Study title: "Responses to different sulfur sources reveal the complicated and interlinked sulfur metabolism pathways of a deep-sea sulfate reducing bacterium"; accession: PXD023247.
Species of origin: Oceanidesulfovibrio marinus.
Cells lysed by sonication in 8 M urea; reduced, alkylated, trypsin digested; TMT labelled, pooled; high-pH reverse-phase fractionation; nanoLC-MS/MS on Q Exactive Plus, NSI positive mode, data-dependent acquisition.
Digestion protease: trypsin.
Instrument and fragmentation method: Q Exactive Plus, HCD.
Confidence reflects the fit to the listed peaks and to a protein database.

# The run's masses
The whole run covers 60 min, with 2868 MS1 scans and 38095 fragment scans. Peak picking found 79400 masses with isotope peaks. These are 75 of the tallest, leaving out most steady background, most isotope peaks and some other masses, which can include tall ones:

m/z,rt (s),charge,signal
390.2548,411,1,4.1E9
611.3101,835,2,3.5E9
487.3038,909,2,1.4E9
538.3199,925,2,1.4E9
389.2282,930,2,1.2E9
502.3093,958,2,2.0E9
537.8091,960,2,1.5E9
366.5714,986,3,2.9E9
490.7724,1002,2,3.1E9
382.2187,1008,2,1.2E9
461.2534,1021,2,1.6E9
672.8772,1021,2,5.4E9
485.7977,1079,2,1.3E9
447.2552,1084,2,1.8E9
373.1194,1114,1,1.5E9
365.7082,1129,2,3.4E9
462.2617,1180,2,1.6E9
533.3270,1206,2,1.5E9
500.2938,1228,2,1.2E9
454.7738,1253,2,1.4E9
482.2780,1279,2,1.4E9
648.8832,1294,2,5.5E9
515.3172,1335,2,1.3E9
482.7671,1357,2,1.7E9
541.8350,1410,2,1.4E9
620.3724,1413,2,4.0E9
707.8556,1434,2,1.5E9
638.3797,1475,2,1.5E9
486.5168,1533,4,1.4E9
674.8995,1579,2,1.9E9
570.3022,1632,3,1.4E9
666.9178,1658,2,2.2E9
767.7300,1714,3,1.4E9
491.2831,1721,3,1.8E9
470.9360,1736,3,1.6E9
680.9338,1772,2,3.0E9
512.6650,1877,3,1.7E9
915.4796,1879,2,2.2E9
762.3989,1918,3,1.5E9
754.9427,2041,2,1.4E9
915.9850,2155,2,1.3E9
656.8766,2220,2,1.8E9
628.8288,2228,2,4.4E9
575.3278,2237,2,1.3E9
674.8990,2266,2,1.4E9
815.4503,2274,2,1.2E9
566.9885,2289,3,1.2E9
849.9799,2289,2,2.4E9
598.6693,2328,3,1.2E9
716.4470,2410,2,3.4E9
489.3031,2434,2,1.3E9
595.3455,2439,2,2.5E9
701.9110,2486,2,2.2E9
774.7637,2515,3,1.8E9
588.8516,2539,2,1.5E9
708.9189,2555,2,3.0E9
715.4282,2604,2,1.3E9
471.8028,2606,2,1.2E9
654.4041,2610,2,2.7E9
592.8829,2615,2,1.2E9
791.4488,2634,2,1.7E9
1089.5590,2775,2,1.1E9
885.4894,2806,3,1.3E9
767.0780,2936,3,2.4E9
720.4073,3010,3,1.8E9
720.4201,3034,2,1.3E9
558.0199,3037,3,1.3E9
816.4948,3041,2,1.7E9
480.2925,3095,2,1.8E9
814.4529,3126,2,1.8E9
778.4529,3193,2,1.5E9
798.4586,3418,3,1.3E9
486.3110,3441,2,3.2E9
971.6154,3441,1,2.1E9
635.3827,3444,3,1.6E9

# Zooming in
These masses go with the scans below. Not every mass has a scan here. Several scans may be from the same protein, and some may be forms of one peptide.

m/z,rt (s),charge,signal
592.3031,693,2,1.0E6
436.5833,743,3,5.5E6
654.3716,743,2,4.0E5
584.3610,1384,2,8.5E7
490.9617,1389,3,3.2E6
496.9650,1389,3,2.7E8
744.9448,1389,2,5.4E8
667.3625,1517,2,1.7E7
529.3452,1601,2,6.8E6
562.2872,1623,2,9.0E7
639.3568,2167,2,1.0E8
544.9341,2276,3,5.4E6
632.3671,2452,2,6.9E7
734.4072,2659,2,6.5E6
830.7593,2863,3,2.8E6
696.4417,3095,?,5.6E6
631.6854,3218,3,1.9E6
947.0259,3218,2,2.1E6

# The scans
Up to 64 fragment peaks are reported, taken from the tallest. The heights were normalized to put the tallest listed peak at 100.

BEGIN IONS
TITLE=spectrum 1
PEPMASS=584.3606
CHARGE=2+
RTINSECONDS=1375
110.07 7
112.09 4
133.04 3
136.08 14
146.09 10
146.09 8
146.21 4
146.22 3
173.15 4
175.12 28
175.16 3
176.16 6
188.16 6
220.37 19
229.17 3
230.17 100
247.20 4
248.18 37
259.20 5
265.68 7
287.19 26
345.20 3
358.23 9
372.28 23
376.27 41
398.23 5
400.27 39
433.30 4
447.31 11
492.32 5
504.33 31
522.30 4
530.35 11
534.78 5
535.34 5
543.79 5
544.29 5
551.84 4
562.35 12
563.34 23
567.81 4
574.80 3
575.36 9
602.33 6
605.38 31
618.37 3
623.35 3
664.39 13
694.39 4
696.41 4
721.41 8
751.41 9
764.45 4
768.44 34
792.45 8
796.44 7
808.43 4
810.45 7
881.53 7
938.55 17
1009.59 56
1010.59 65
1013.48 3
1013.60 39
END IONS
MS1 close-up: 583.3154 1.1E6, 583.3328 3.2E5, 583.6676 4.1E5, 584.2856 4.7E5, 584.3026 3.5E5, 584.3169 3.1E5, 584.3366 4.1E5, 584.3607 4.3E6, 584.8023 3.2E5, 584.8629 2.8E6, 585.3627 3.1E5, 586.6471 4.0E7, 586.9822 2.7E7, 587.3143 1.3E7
Assignment: (tmt)-GIYTGAK(tmt) (confidence 0.99)
Fragment matches: immonium Y = 136.08, cleaved tag = 230.17, a1 = 259.20, b1 = 287.19, a2 = 372.28, y1 = 376.27, b2 = 400.27, y2 = 447.31, y3 = 504.33, a3 = 535.34, b3 = 563.34, precursor-H2O(2+) = 575.36, y4 = 605.38, b4 = 664.39, b5 = 721.41, a6 = 764.45, y5 = 768.44, b6 = 792.45, y6 = 881.53

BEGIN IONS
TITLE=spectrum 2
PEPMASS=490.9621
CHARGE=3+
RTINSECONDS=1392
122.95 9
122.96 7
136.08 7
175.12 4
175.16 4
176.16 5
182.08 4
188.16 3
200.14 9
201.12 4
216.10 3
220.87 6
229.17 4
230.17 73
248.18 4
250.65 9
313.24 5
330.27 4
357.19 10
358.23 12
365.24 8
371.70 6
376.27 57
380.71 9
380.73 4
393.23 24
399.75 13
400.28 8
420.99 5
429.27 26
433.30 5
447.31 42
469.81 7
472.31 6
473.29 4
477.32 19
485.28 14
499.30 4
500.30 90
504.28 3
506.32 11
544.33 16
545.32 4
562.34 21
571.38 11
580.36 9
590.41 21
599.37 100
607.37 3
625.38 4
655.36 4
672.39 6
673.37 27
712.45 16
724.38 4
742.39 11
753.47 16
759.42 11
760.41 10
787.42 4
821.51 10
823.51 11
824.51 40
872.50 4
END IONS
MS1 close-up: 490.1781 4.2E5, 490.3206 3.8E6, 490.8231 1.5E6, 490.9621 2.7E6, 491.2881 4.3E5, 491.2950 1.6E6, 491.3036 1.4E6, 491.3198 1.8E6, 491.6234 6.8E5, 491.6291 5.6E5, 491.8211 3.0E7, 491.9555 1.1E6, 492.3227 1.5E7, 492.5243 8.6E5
Assignment: (tmt)-QAAVLS(-h2o)QDAK(tmt) (confidence 0.50); or (tmt)-QAAVLSQD(-h2o)AK(tmt) (confidence 0.35)
The peaks do not settle the modification site.
Fragment matches, taking the likeliest candidate: cleaved tag = 230.17, b1 = 358.23, y5-NH3(2+) = 371.70, y1 = 376.27, b2 = 429.27, y2 = 447.31, a3 = 472.31, precursor-NH3(3+) = 485.28, b3 = 500.30, y3-H2O = 544.33, y3 = 562.34, a4 = 571.38, b4 = 599.37, y4-H2O = 672.39, y4-NH3 = 673.37, b5 = 712.45, y5-NH3 = 742.39, y5 = 759.42, y6 = 872.50

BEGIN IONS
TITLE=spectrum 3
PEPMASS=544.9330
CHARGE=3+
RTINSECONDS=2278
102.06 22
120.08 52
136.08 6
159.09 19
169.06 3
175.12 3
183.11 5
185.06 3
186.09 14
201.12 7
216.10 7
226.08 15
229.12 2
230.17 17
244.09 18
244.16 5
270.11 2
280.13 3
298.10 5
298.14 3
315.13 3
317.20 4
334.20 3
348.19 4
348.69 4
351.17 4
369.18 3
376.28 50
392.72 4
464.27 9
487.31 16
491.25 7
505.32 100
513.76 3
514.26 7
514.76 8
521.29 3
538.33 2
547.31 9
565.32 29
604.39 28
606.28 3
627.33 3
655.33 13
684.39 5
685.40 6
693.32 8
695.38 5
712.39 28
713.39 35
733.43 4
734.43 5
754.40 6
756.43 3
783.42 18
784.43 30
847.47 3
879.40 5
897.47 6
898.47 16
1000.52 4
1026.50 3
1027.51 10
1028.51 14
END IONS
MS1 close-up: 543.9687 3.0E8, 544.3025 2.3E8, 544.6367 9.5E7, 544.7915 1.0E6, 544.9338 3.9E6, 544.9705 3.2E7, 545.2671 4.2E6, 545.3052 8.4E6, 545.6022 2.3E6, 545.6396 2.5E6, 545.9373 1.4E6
Assignment: (tmt)-DFYVWSDTSQR (confidence 0.99)
Fragment matches: immonium F = 120.08, immonium Y = 136.08, immonium W = 159.09, y1 = 175.12, cleaved tag = 230.17, a1 = 317.20, a2 = 464.27, y4 = 491.25, y5 = 606.28, a3 = 627.33, b3 = 655.33, y6 = 693.32, b4 = 754.40, y7 = 879.40, b6 = 1027.51
Probable second peptide in the scan: (tmt)-SFTFANEVEK(tmt) [z=3] - y1 = 376.28, y2 = 505.32, b3 = 565.32, y3 = 604.39, b4 = 712.39, y4 = 733.43, b5 = 783.42, y5 = 847.47, b6 = 897.47, b7 = 1026.50

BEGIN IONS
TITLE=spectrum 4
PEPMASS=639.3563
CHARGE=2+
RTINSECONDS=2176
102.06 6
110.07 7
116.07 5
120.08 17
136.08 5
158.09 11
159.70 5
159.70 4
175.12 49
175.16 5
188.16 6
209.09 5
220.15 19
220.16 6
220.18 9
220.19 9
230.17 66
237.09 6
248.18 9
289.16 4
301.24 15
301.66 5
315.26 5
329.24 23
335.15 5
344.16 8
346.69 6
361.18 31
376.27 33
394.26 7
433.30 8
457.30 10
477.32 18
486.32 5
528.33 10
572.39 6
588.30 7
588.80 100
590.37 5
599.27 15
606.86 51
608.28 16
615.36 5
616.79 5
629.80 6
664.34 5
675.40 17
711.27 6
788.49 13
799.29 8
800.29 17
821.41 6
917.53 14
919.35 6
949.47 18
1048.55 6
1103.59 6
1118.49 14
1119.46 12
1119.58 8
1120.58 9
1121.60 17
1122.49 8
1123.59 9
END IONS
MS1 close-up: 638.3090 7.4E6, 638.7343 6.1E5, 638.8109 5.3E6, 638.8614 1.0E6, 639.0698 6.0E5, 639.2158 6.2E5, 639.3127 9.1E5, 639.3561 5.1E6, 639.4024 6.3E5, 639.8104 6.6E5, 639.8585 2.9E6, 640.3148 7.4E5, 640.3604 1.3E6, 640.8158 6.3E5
Assignment: (tmt)-VQAFLEGER (confidence 0.99)
Fragment matches: immonium E = 102.06, immonium F = 120.08, y1-NH3 = 158.09, y1 = 175.12, cleaved tag = 230.17, a1 = 301.24, b1 = 329.24, y3-NH3 = 344.16, y3 = 361.18, b2 = 457.30, b3 = 528.33, b4 = 675.40, b5 = 788.49, y7 = 821.41, b6 = 917.53, y8 = 949.47, b8 = 1103.59

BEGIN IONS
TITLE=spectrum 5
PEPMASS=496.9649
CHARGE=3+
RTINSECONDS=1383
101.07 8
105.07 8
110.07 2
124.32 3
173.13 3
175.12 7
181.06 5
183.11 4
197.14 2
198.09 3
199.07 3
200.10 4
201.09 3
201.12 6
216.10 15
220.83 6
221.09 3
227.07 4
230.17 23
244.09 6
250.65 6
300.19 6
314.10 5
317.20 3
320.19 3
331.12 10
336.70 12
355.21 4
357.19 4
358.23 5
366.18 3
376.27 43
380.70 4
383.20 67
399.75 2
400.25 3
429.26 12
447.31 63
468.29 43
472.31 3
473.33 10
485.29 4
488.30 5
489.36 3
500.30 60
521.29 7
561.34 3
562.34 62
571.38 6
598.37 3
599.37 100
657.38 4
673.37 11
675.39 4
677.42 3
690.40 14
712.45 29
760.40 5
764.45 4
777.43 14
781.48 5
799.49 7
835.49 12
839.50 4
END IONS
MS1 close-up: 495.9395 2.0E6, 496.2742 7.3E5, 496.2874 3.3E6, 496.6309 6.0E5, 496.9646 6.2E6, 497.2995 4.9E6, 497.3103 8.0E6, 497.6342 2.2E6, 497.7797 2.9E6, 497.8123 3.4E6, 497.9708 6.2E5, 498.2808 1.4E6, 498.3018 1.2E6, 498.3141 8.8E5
Assignment: (tmt)-QAAVLSQDAK(tmt) (confidence 0.99)
Fragment matches: immonium Q = 101.07, internal-LS-CO = 173.13, internal-LS-H2O = 183.11, internal-SQ-H2O = 198.09, internal-LS = 201.12, internal-SQ = 216.10, cleaved tag = 230.17, internal-QD = 244.09, internal-VLS = 300.19, internal-SQD = 331.12, y4-H2O(2+) = 336.70, b1 = 358.23, y1 = 376.27, y5-NH3(2+) = 380.70, b2 = 429.26, y2 = 447.31, a3 = 472.31, b3 = 500.30, y3 = 562.34, a4 = 571.38, b4 = 599.37, y4-NH3 = 673.37, y4 = 690.40, b5 = 712.45, y5-NH3 = 760.40, y5 = 777.43, b6-H2O = 781.48, b6 = 799.49

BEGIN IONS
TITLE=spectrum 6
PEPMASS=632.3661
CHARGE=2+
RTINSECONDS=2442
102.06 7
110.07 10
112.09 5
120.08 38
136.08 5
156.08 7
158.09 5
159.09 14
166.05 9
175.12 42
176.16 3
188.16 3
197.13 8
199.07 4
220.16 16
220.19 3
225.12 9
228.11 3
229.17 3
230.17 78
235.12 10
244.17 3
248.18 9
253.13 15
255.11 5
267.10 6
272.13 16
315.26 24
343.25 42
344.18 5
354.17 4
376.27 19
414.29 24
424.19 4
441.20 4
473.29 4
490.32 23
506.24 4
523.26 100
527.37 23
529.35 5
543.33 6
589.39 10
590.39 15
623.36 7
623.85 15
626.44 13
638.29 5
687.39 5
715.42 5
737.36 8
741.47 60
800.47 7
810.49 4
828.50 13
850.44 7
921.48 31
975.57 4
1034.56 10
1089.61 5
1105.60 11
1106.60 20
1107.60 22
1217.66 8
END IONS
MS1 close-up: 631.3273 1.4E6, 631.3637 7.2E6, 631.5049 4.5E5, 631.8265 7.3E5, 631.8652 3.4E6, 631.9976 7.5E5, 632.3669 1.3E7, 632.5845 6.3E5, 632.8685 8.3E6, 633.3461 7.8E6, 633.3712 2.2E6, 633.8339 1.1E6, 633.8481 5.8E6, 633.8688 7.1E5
Assignment: (tmt)-IALVDSFNR (confidence 0.99)
Fragment matches: immonium R-NH3 = 112.09, immonium F = 120.08, y1-NH3 = 158.09, y1 = 175.12, cleaved tag = 230.17, y4-H2O(2+) = 253.13, y2-NH3 = 272.13, a1 = 315.26, b1 = 343.25, b2 = 414.29, y4-NH3 = 506.24, y4 = 523.26, b3 = 527.37, precursor-H2O(2+) = 623.36, precursor-NH3(2+) = 623.85, b4 = 626.44, y5 = 638.29, y6 = 737.36, b5 = 741.47, b6-H2O = 810.49, b6 = 828.50, y7 = 850.44, y8 = 921.48, b7 = 975.57, b8 = 1089.61

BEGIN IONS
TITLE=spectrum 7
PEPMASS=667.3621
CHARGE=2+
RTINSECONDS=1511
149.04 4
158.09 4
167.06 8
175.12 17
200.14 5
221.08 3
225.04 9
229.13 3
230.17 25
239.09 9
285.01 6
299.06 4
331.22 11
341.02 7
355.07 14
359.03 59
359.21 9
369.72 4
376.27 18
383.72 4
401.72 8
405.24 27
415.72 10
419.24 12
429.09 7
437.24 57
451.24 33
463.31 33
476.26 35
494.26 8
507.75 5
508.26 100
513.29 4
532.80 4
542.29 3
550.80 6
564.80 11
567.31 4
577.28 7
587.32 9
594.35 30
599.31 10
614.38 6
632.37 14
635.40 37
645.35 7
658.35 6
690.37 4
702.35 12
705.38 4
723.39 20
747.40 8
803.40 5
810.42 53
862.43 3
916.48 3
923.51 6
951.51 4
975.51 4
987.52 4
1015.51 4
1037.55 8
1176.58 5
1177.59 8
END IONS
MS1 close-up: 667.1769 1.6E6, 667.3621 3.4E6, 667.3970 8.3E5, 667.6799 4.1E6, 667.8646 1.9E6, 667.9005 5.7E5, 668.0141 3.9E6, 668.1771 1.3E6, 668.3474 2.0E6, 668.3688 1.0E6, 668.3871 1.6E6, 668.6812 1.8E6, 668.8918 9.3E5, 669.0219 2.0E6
Assignment: (tmt)-EIDDTLATAR (confidence 0.90)
Fragment matches: y1-NH3 = 158.09, y1 = 175.12, y2-NH3 = 229.13, cleaved tag = 230.17, a1 = 331.22, b1 = 359.21, b3 = 587.32, y6 = 632.37, precursor-H2O(2+) = 658.35, b4 = 702.35, y7 = 747.40, b5 = 803.40, y8 = 862.43, b6 = 916.48, y9 = 975.51, b7 = 987.52

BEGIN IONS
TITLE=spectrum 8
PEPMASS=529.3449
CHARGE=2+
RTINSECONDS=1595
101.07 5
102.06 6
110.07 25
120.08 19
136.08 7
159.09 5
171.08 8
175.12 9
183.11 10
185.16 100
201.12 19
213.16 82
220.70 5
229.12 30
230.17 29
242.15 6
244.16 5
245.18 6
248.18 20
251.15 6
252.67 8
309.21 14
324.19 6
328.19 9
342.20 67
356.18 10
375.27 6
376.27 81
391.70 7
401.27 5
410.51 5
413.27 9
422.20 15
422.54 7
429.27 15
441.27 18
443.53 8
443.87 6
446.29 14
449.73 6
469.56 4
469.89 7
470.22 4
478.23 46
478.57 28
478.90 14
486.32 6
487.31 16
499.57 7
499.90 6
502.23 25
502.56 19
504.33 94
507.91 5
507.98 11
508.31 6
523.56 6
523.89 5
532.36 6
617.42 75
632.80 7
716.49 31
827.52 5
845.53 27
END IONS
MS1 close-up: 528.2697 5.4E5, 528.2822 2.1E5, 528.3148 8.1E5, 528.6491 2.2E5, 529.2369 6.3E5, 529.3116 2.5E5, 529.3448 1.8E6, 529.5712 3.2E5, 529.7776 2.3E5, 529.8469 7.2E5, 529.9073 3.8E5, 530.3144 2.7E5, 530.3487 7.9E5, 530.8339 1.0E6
Assignment: LVEVIQK(tmt) (confidence 0.98)
Fragment matches: immonium Q = 101.07, immonium E = 102.06, a2 = 185.16, internal-VE-CO = 201.12, b2 = 213.16, internal-VE = 229.12, cleaved tag = 230.17, internal-IQ = 242.15, b3-H2O = 324.19, internal-VEV = 328.19, b3 = 342.20, y1 = 376.27, a4 = 413.27, b4 = 441.27, y2-H2O = 486.32, y2-NH3 = 487.31, y2 = 504.33, y3 = 617.42, y4 = 716.49, y5-H2O = 827.52, y5 = 845.53

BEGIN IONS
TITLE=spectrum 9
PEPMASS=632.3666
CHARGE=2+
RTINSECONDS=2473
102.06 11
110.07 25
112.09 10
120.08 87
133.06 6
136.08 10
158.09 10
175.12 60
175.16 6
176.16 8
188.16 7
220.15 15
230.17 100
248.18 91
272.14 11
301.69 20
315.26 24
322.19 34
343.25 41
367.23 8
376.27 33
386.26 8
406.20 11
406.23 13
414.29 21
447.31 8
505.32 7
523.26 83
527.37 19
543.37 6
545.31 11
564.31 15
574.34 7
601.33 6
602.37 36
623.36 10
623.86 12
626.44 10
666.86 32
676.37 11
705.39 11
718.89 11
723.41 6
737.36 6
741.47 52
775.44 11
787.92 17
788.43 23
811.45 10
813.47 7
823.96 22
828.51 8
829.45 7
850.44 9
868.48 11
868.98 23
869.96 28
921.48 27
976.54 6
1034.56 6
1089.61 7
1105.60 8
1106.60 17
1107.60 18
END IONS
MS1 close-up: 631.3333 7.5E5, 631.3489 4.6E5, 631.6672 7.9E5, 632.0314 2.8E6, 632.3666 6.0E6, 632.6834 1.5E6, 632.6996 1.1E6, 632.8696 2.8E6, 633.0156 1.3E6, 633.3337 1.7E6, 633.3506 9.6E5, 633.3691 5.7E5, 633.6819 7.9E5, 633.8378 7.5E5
Same precursor as scan 6. Shared peaks include scan 6's b5, b6, b8, y1, y4, y6, y7 and y8.
Assignment: (tmt)-IALVDSFNR (confidence 0.99)
Fragment matches: immonium R-NH3 = 112.09, immonium F = 120.08, y1-NH3 = 158.09, y1 = 175.12, cleaved tag = 230.17, y2-NH3 = 272.14, a1 = 315.26, b1 = 343.25, b2 = 414.29, y4 = 523.26, b3 = 527.37, precursor-H2O(2+) = 623.36, precursor-NH3(2+) = 623.86, b4 = 626.44, y6 = 737.36, b5 = 741.47, b6 = 828.51, y7 = 850.44, y8 = 921.48, b8 = 1089.61

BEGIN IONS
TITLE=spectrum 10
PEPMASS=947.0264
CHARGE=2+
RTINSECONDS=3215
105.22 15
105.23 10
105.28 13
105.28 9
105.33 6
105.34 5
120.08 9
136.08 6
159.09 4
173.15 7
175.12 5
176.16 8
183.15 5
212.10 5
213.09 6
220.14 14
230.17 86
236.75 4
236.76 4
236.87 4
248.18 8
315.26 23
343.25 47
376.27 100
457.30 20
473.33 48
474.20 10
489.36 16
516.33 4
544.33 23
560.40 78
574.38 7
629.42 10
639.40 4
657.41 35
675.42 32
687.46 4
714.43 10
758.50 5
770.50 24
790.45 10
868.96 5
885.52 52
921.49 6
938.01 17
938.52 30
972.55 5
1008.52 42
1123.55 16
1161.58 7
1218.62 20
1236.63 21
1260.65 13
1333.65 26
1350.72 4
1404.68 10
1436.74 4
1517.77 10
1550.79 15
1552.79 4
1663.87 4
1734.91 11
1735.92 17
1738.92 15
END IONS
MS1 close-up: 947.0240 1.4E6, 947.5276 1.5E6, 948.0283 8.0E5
Assignment: (tmt)-INSIIDSMDDAIK(tmt) (confidence 0.99)
Fragment matches: cleaved tag = 230.17, a1 = 315.26, b1 = 343.25, y1 = 376.27, b2 = 457.30, y2 = 489.36, a3 = 516.33, b3 = 544.33, y3 = 560.40, a4 = 629.42, b4-H2O = 639.40, b4 = 657.41, y4 = 675.42, b5 = 770.50, y5 = 790.45, b6 = 885.52, y6 = 921.49, precursor-H2O(2+) = 938.01, precursor-NH3(2+) = 938.52, b7 = 972.55, y7 = 1008.52, y8 = 1123.55, b9 = 1218.62, y9 = 1236.63, b10 = 1333.65, b11 = 1404.68, y11 = 1436.74, b12 = 1517.77, y12 = 1550.79

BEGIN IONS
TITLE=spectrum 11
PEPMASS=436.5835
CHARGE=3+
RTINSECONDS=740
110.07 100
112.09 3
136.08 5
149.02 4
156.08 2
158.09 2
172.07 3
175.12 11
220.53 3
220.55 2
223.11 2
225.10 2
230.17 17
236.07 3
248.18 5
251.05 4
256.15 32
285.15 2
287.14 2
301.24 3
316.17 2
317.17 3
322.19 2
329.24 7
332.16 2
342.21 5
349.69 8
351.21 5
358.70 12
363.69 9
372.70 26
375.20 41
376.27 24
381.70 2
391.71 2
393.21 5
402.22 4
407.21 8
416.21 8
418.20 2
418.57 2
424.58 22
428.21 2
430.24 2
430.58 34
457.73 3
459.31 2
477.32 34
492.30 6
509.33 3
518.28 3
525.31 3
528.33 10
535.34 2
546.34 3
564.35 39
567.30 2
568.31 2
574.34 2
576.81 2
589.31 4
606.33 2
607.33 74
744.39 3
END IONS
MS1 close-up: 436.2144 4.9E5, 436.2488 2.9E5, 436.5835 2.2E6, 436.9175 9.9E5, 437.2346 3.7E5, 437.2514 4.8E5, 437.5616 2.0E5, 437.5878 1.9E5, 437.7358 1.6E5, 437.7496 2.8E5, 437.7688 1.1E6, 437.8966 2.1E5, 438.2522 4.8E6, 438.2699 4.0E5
Assignment: (tmt)-VYDHSTK(tmt) (confidence 0.99)
Fragment matches: immonium H = 110.07, immonium Y = 136.08, internal-HS = 225.10, cleaved tag = 230.17, a1 = 301.24, b1 = 329.24, y4-H2O(2+) = 342.21, y4(2+) = 351.21, b4-H2O(2+) = 363.69, b4(2+) = 372.70, y1 = 376.27, b5-H2O(2+) = 407.21, b5(2+) = 416.21, precursor-H2O(3+) = 430.58, b6-H2O(2+) = 457.73, y2-H2O = 459.31, y2 = 477.32, b2 = 492.30, y3-H2O = 546.34, y3 = 564.35, b3-H2O = 589.31, b3 = 607.33, b4 = 744.39

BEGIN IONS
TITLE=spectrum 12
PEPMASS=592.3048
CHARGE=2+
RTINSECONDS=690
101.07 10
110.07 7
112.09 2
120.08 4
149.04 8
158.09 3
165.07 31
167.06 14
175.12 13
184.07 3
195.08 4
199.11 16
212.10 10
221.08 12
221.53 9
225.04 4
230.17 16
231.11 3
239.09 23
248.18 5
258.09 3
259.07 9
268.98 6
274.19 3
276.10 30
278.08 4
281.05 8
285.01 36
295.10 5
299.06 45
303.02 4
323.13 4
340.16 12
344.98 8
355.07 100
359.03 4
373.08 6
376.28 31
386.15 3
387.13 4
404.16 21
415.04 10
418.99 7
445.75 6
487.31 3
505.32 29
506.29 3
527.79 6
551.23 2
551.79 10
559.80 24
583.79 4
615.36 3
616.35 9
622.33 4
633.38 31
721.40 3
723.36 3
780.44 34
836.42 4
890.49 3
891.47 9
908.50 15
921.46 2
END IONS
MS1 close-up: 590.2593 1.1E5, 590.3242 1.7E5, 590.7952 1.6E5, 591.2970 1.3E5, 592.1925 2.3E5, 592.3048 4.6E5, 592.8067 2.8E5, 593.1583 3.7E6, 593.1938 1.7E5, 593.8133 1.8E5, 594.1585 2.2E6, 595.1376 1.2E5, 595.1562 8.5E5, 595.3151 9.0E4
Assignment: M(ox)QQFQEK(tmt) (confidence 0.99)
Fragment matches: immonium Q = 101.07, immonium F = 120.08, b2-CH4SO = 212.10, cleaved tag = 230.17, b2-H2O = 258.09, b2-NH3 = 259.07, b2 = 276.10, b3-CH4SO = 340.16, y1 = 376.28, b3-H2O = 386.15, b3-NH3 = 387.13, b3 = 404.16, y5-H2O(2+) = 445.75, y2-H2O = 487.31, y2 = 505.32, b4 = 551.23, precursor-NH3(2+) = 583.79, y3-H2O = 615.36, y3-NH3 = 616.35, y3 = 633.38, y4 = 780.44, y5-H2O = 890.49, y5-NH3 = 891.47, y5 = 908.50

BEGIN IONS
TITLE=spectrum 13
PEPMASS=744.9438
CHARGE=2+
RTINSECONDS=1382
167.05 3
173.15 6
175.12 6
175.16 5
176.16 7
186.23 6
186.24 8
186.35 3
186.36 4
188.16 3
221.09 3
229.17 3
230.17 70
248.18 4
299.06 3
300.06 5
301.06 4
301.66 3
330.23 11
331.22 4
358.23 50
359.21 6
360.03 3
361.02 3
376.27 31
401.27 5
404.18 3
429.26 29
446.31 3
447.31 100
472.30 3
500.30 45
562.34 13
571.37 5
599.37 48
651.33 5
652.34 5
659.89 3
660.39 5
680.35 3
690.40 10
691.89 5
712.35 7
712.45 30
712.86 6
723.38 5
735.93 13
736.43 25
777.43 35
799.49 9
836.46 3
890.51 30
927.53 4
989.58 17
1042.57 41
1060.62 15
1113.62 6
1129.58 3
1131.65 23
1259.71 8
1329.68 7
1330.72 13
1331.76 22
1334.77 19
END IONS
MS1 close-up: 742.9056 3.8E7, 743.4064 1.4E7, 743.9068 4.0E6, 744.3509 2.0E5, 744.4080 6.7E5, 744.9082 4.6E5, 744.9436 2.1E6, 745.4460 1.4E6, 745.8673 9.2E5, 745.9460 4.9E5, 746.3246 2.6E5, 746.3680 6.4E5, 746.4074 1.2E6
The same neutral mass as scan 5, in a different charge state and at about the same time. Recurring here: scan 5's b4, b5, b6, y1, y2, y3, y4 and y5.
Assignment: (tmt)-QAAVLSQDAK(tmt) (confidence 0.99)
Fragment matches: cleaved tag = 230.17, a1 = 330.23, b1 = 358.23, y1 = 376.27, a2 = 401.27, b2 = 429.26, y2 = 447.31, a3 = 472.30, b3 = 500.30, y3 = 562.34, a4 = 571.37, b4 = 599.37, y4 = 690.40, b5 = 712.45, precursor-H2O(2+) = 735.93, precursor-NH3(2+) = 736.43, y5 = 777.43, b6 = 799.49, y6 = 890.51, y7 = 989.58, b8 = 1042.57, y8 = 1060.62, b9 = 1113.62, y9 = 1131.65

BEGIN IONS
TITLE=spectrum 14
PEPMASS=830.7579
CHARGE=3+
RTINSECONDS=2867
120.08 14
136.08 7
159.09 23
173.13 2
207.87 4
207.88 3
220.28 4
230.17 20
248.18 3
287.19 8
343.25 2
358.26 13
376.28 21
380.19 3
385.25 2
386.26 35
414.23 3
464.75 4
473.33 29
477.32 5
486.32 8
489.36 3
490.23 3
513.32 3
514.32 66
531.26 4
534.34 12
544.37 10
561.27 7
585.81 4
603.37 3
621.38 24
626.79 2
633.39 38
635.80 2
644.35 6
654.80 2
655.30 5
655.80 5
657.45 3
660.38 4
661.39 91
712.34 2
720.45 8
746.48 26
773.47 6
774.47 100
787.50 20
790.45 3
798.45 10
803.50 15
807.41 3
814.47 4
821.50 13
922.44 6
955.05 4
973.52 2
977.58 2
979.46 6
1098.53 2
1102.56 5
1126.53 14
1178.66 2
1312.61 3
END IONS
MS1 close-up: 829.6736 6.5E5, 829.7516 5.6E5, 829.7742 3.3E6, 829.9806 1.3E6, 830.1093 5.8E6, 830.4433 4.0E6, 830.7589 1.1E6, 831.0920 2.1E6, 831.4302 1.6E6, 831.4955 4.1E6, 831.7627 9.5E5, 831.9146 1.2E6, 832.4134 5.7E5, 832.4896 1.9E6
Assignment: (tmt)-DADIYN(deam)GFWGGSGVTVSGTK(tmt) (confidence 0.99)
Fragment matches: immonium F = 120.08, immonium Y = 136.08, immonium W = 159.09, cleaved tag = 230.17, y1-H2O = 358.26, y1 = 376.28, y2 = 477.32, b3 = 531.26, y3 = 534.34, y4-H2O = 603.37, y4 = 621.38, b4 = 644.35, y5 = 720.45, b5 = 807.41, y6 = 821.50, b6 = 922.44, y8 = 977.58, b7 = 979.46, a8 = 1098.53, b8 = 1126.53, y11 = 1178.66, b9 = 1312.61

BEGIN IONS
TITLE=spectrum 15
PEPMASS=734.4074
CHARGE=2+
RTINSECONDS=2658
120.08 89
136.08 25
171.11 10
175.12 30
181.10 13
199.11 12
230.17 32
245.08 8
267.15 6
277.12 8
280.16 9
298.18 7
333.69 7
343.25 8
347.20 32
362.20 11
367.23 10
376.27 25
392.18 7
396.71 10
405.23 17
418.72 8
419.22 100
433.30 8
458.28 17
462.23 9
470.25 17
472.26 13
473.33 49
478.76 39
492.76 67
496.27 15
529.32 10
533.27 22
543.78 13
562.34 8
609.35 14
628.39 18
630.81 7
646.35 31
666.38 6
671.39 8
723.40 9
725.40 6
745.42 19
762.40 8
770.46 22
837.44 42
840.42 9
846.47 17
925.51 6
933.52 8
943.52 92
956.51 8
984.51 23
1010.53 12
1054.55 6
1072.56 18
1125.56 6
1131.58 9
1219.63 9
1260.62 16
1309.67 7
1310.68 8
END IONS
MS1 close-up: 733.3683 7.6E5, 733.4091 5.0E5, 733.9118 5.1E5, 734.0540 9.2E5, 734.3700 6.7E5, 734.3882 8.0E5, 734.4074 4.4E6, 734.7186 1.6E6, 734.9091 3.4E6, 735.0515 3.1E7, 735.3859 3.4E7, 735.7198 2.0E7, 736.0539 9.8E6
Assignment: (tmt)-LDAVPYLYER (confidence 0.90)
Fragment matches: immonium Y = 136.08, y1 = 175.12, cleaved tag = 230.17, b1 = 343.25, b2 = 458.28, y7(2+) = 470.25, b3 = 529.32, b4 = 628.39, precursor-H2O(2+) = 725.40, y6 = 840.42, y8 = 1010.53, y9 = 1125.56
Probable second peptide in the scan: (tmt)-HELGGNFFEPTVLADATR [z=3] - y3 = 347.20, y4 = 462.23, b2 = 496.27, y5 = 533.27, b3 = 609.35, y6 = 646.35, b4 = 666.38, b5 = 723.40, y7 = 745.42, b6 = 837.44, y8 = 846.47, y9 = 943.52, b7 = 984.51, y10 = 1072.56, b8 = 1131.58, y11 = 1219.63, b9 = 1260.62

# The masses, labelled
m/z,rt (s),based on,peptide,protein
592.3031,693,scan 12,M(ox)QQFQEK(tmt),OmpH family outer membrane protein (A0A6P1ZAS1)
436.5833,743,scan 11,(tmt)-VYDHSTK(tmt),OmpH family outer membrane protein (A0A6P1ZAS1)
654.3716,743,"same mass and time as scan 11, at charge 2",(tmt)-VYDHSTK(tmt),OmpH family outer membrane protein (A0A6P1ZAS1)
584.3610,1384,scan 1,(tmt)-GIYTGAK(tmt),treS
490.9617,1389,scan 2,(tmt)-QAAVLS(-h2o)QDAK(tmt) (site uncertain),OmpH family outer membrane protein (A0A6P1ZAS1)
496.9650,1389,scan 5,(tmt)-QAAVLSQDAK(tmt),OmpH family outer membrane protein (A0A6P1ZAS1)
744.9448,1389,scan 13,(tmt)-QAAVLSQDAK(tmt),OmpH family outer membrane protein (A0A6P1ZAS1)
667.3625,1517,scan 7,(tmt)-EIDDTLATAR,Nicotinate phosphoribosyltransferase (A0A6P1ZCP4)
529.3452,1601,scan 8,LVEVIQK(tmt),OmpH family outer membrane protein (A0A6P1ZAS1)
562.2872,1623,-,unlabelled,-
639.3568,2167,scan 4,(tmt)-VQAFLEGER,Nicotinate phosphoribosyltransferase (A0A6P1ZCP4)
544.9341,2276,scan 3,(tmt)-DFYVWSDTSQR,treS
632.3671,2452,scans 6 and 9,(tmt)-IALVDSFNR,Nicotinate phosphoribosyltransferase (A0A6P1ZCP4)
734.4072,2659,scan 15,(tmt)-LDAVPYLYER,treS
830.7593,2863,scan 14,(tmt)-DADIYN(deam)GFWGGSGVTVSGTK(tmt),Nicotinate phosphoribosyltransferase (A0A6P1ZCP4)
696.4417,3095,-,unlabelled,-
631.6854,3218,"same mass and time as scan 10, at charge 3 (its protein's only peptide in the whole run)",(tmt)-INSIIDSMDDAIK(tmt),Uncharacterized protein (A0A6P1ZD50) (rests on one peptide)
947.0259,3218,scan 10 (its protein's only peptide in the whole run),(tmt)-INSIIDSMDDAIK(tmt),Uncharacterized protein (A0A6P1ZD50) (rests on one peptide)

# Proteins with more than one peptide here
- Scans 1, 3 and 15: 3 peptides of maltose alpha-D-glucosyltransferase (treS, A0A6P1ZK20). These scans cover residues 134-144, 209-218 and 1103-1109 of its 1110 residues.
- Scans 2, 5, 8, 11, 12 and 13: 4 peptides of OmpH family outer membrane protein (DQK91_20255, A0A6P1ZAS1). These scans cover residues 75-84, 95-108 and 124-130 of its 169 residues.
- Scans 4, 6, 7, 9 and 14: 4 peptides of Nicotinate phosphoribosyltransferase (DQK91_17175, A0A6P1ZCP4). These scans cover residues 223-241, 269-288 and 316-324 of its 373 residues.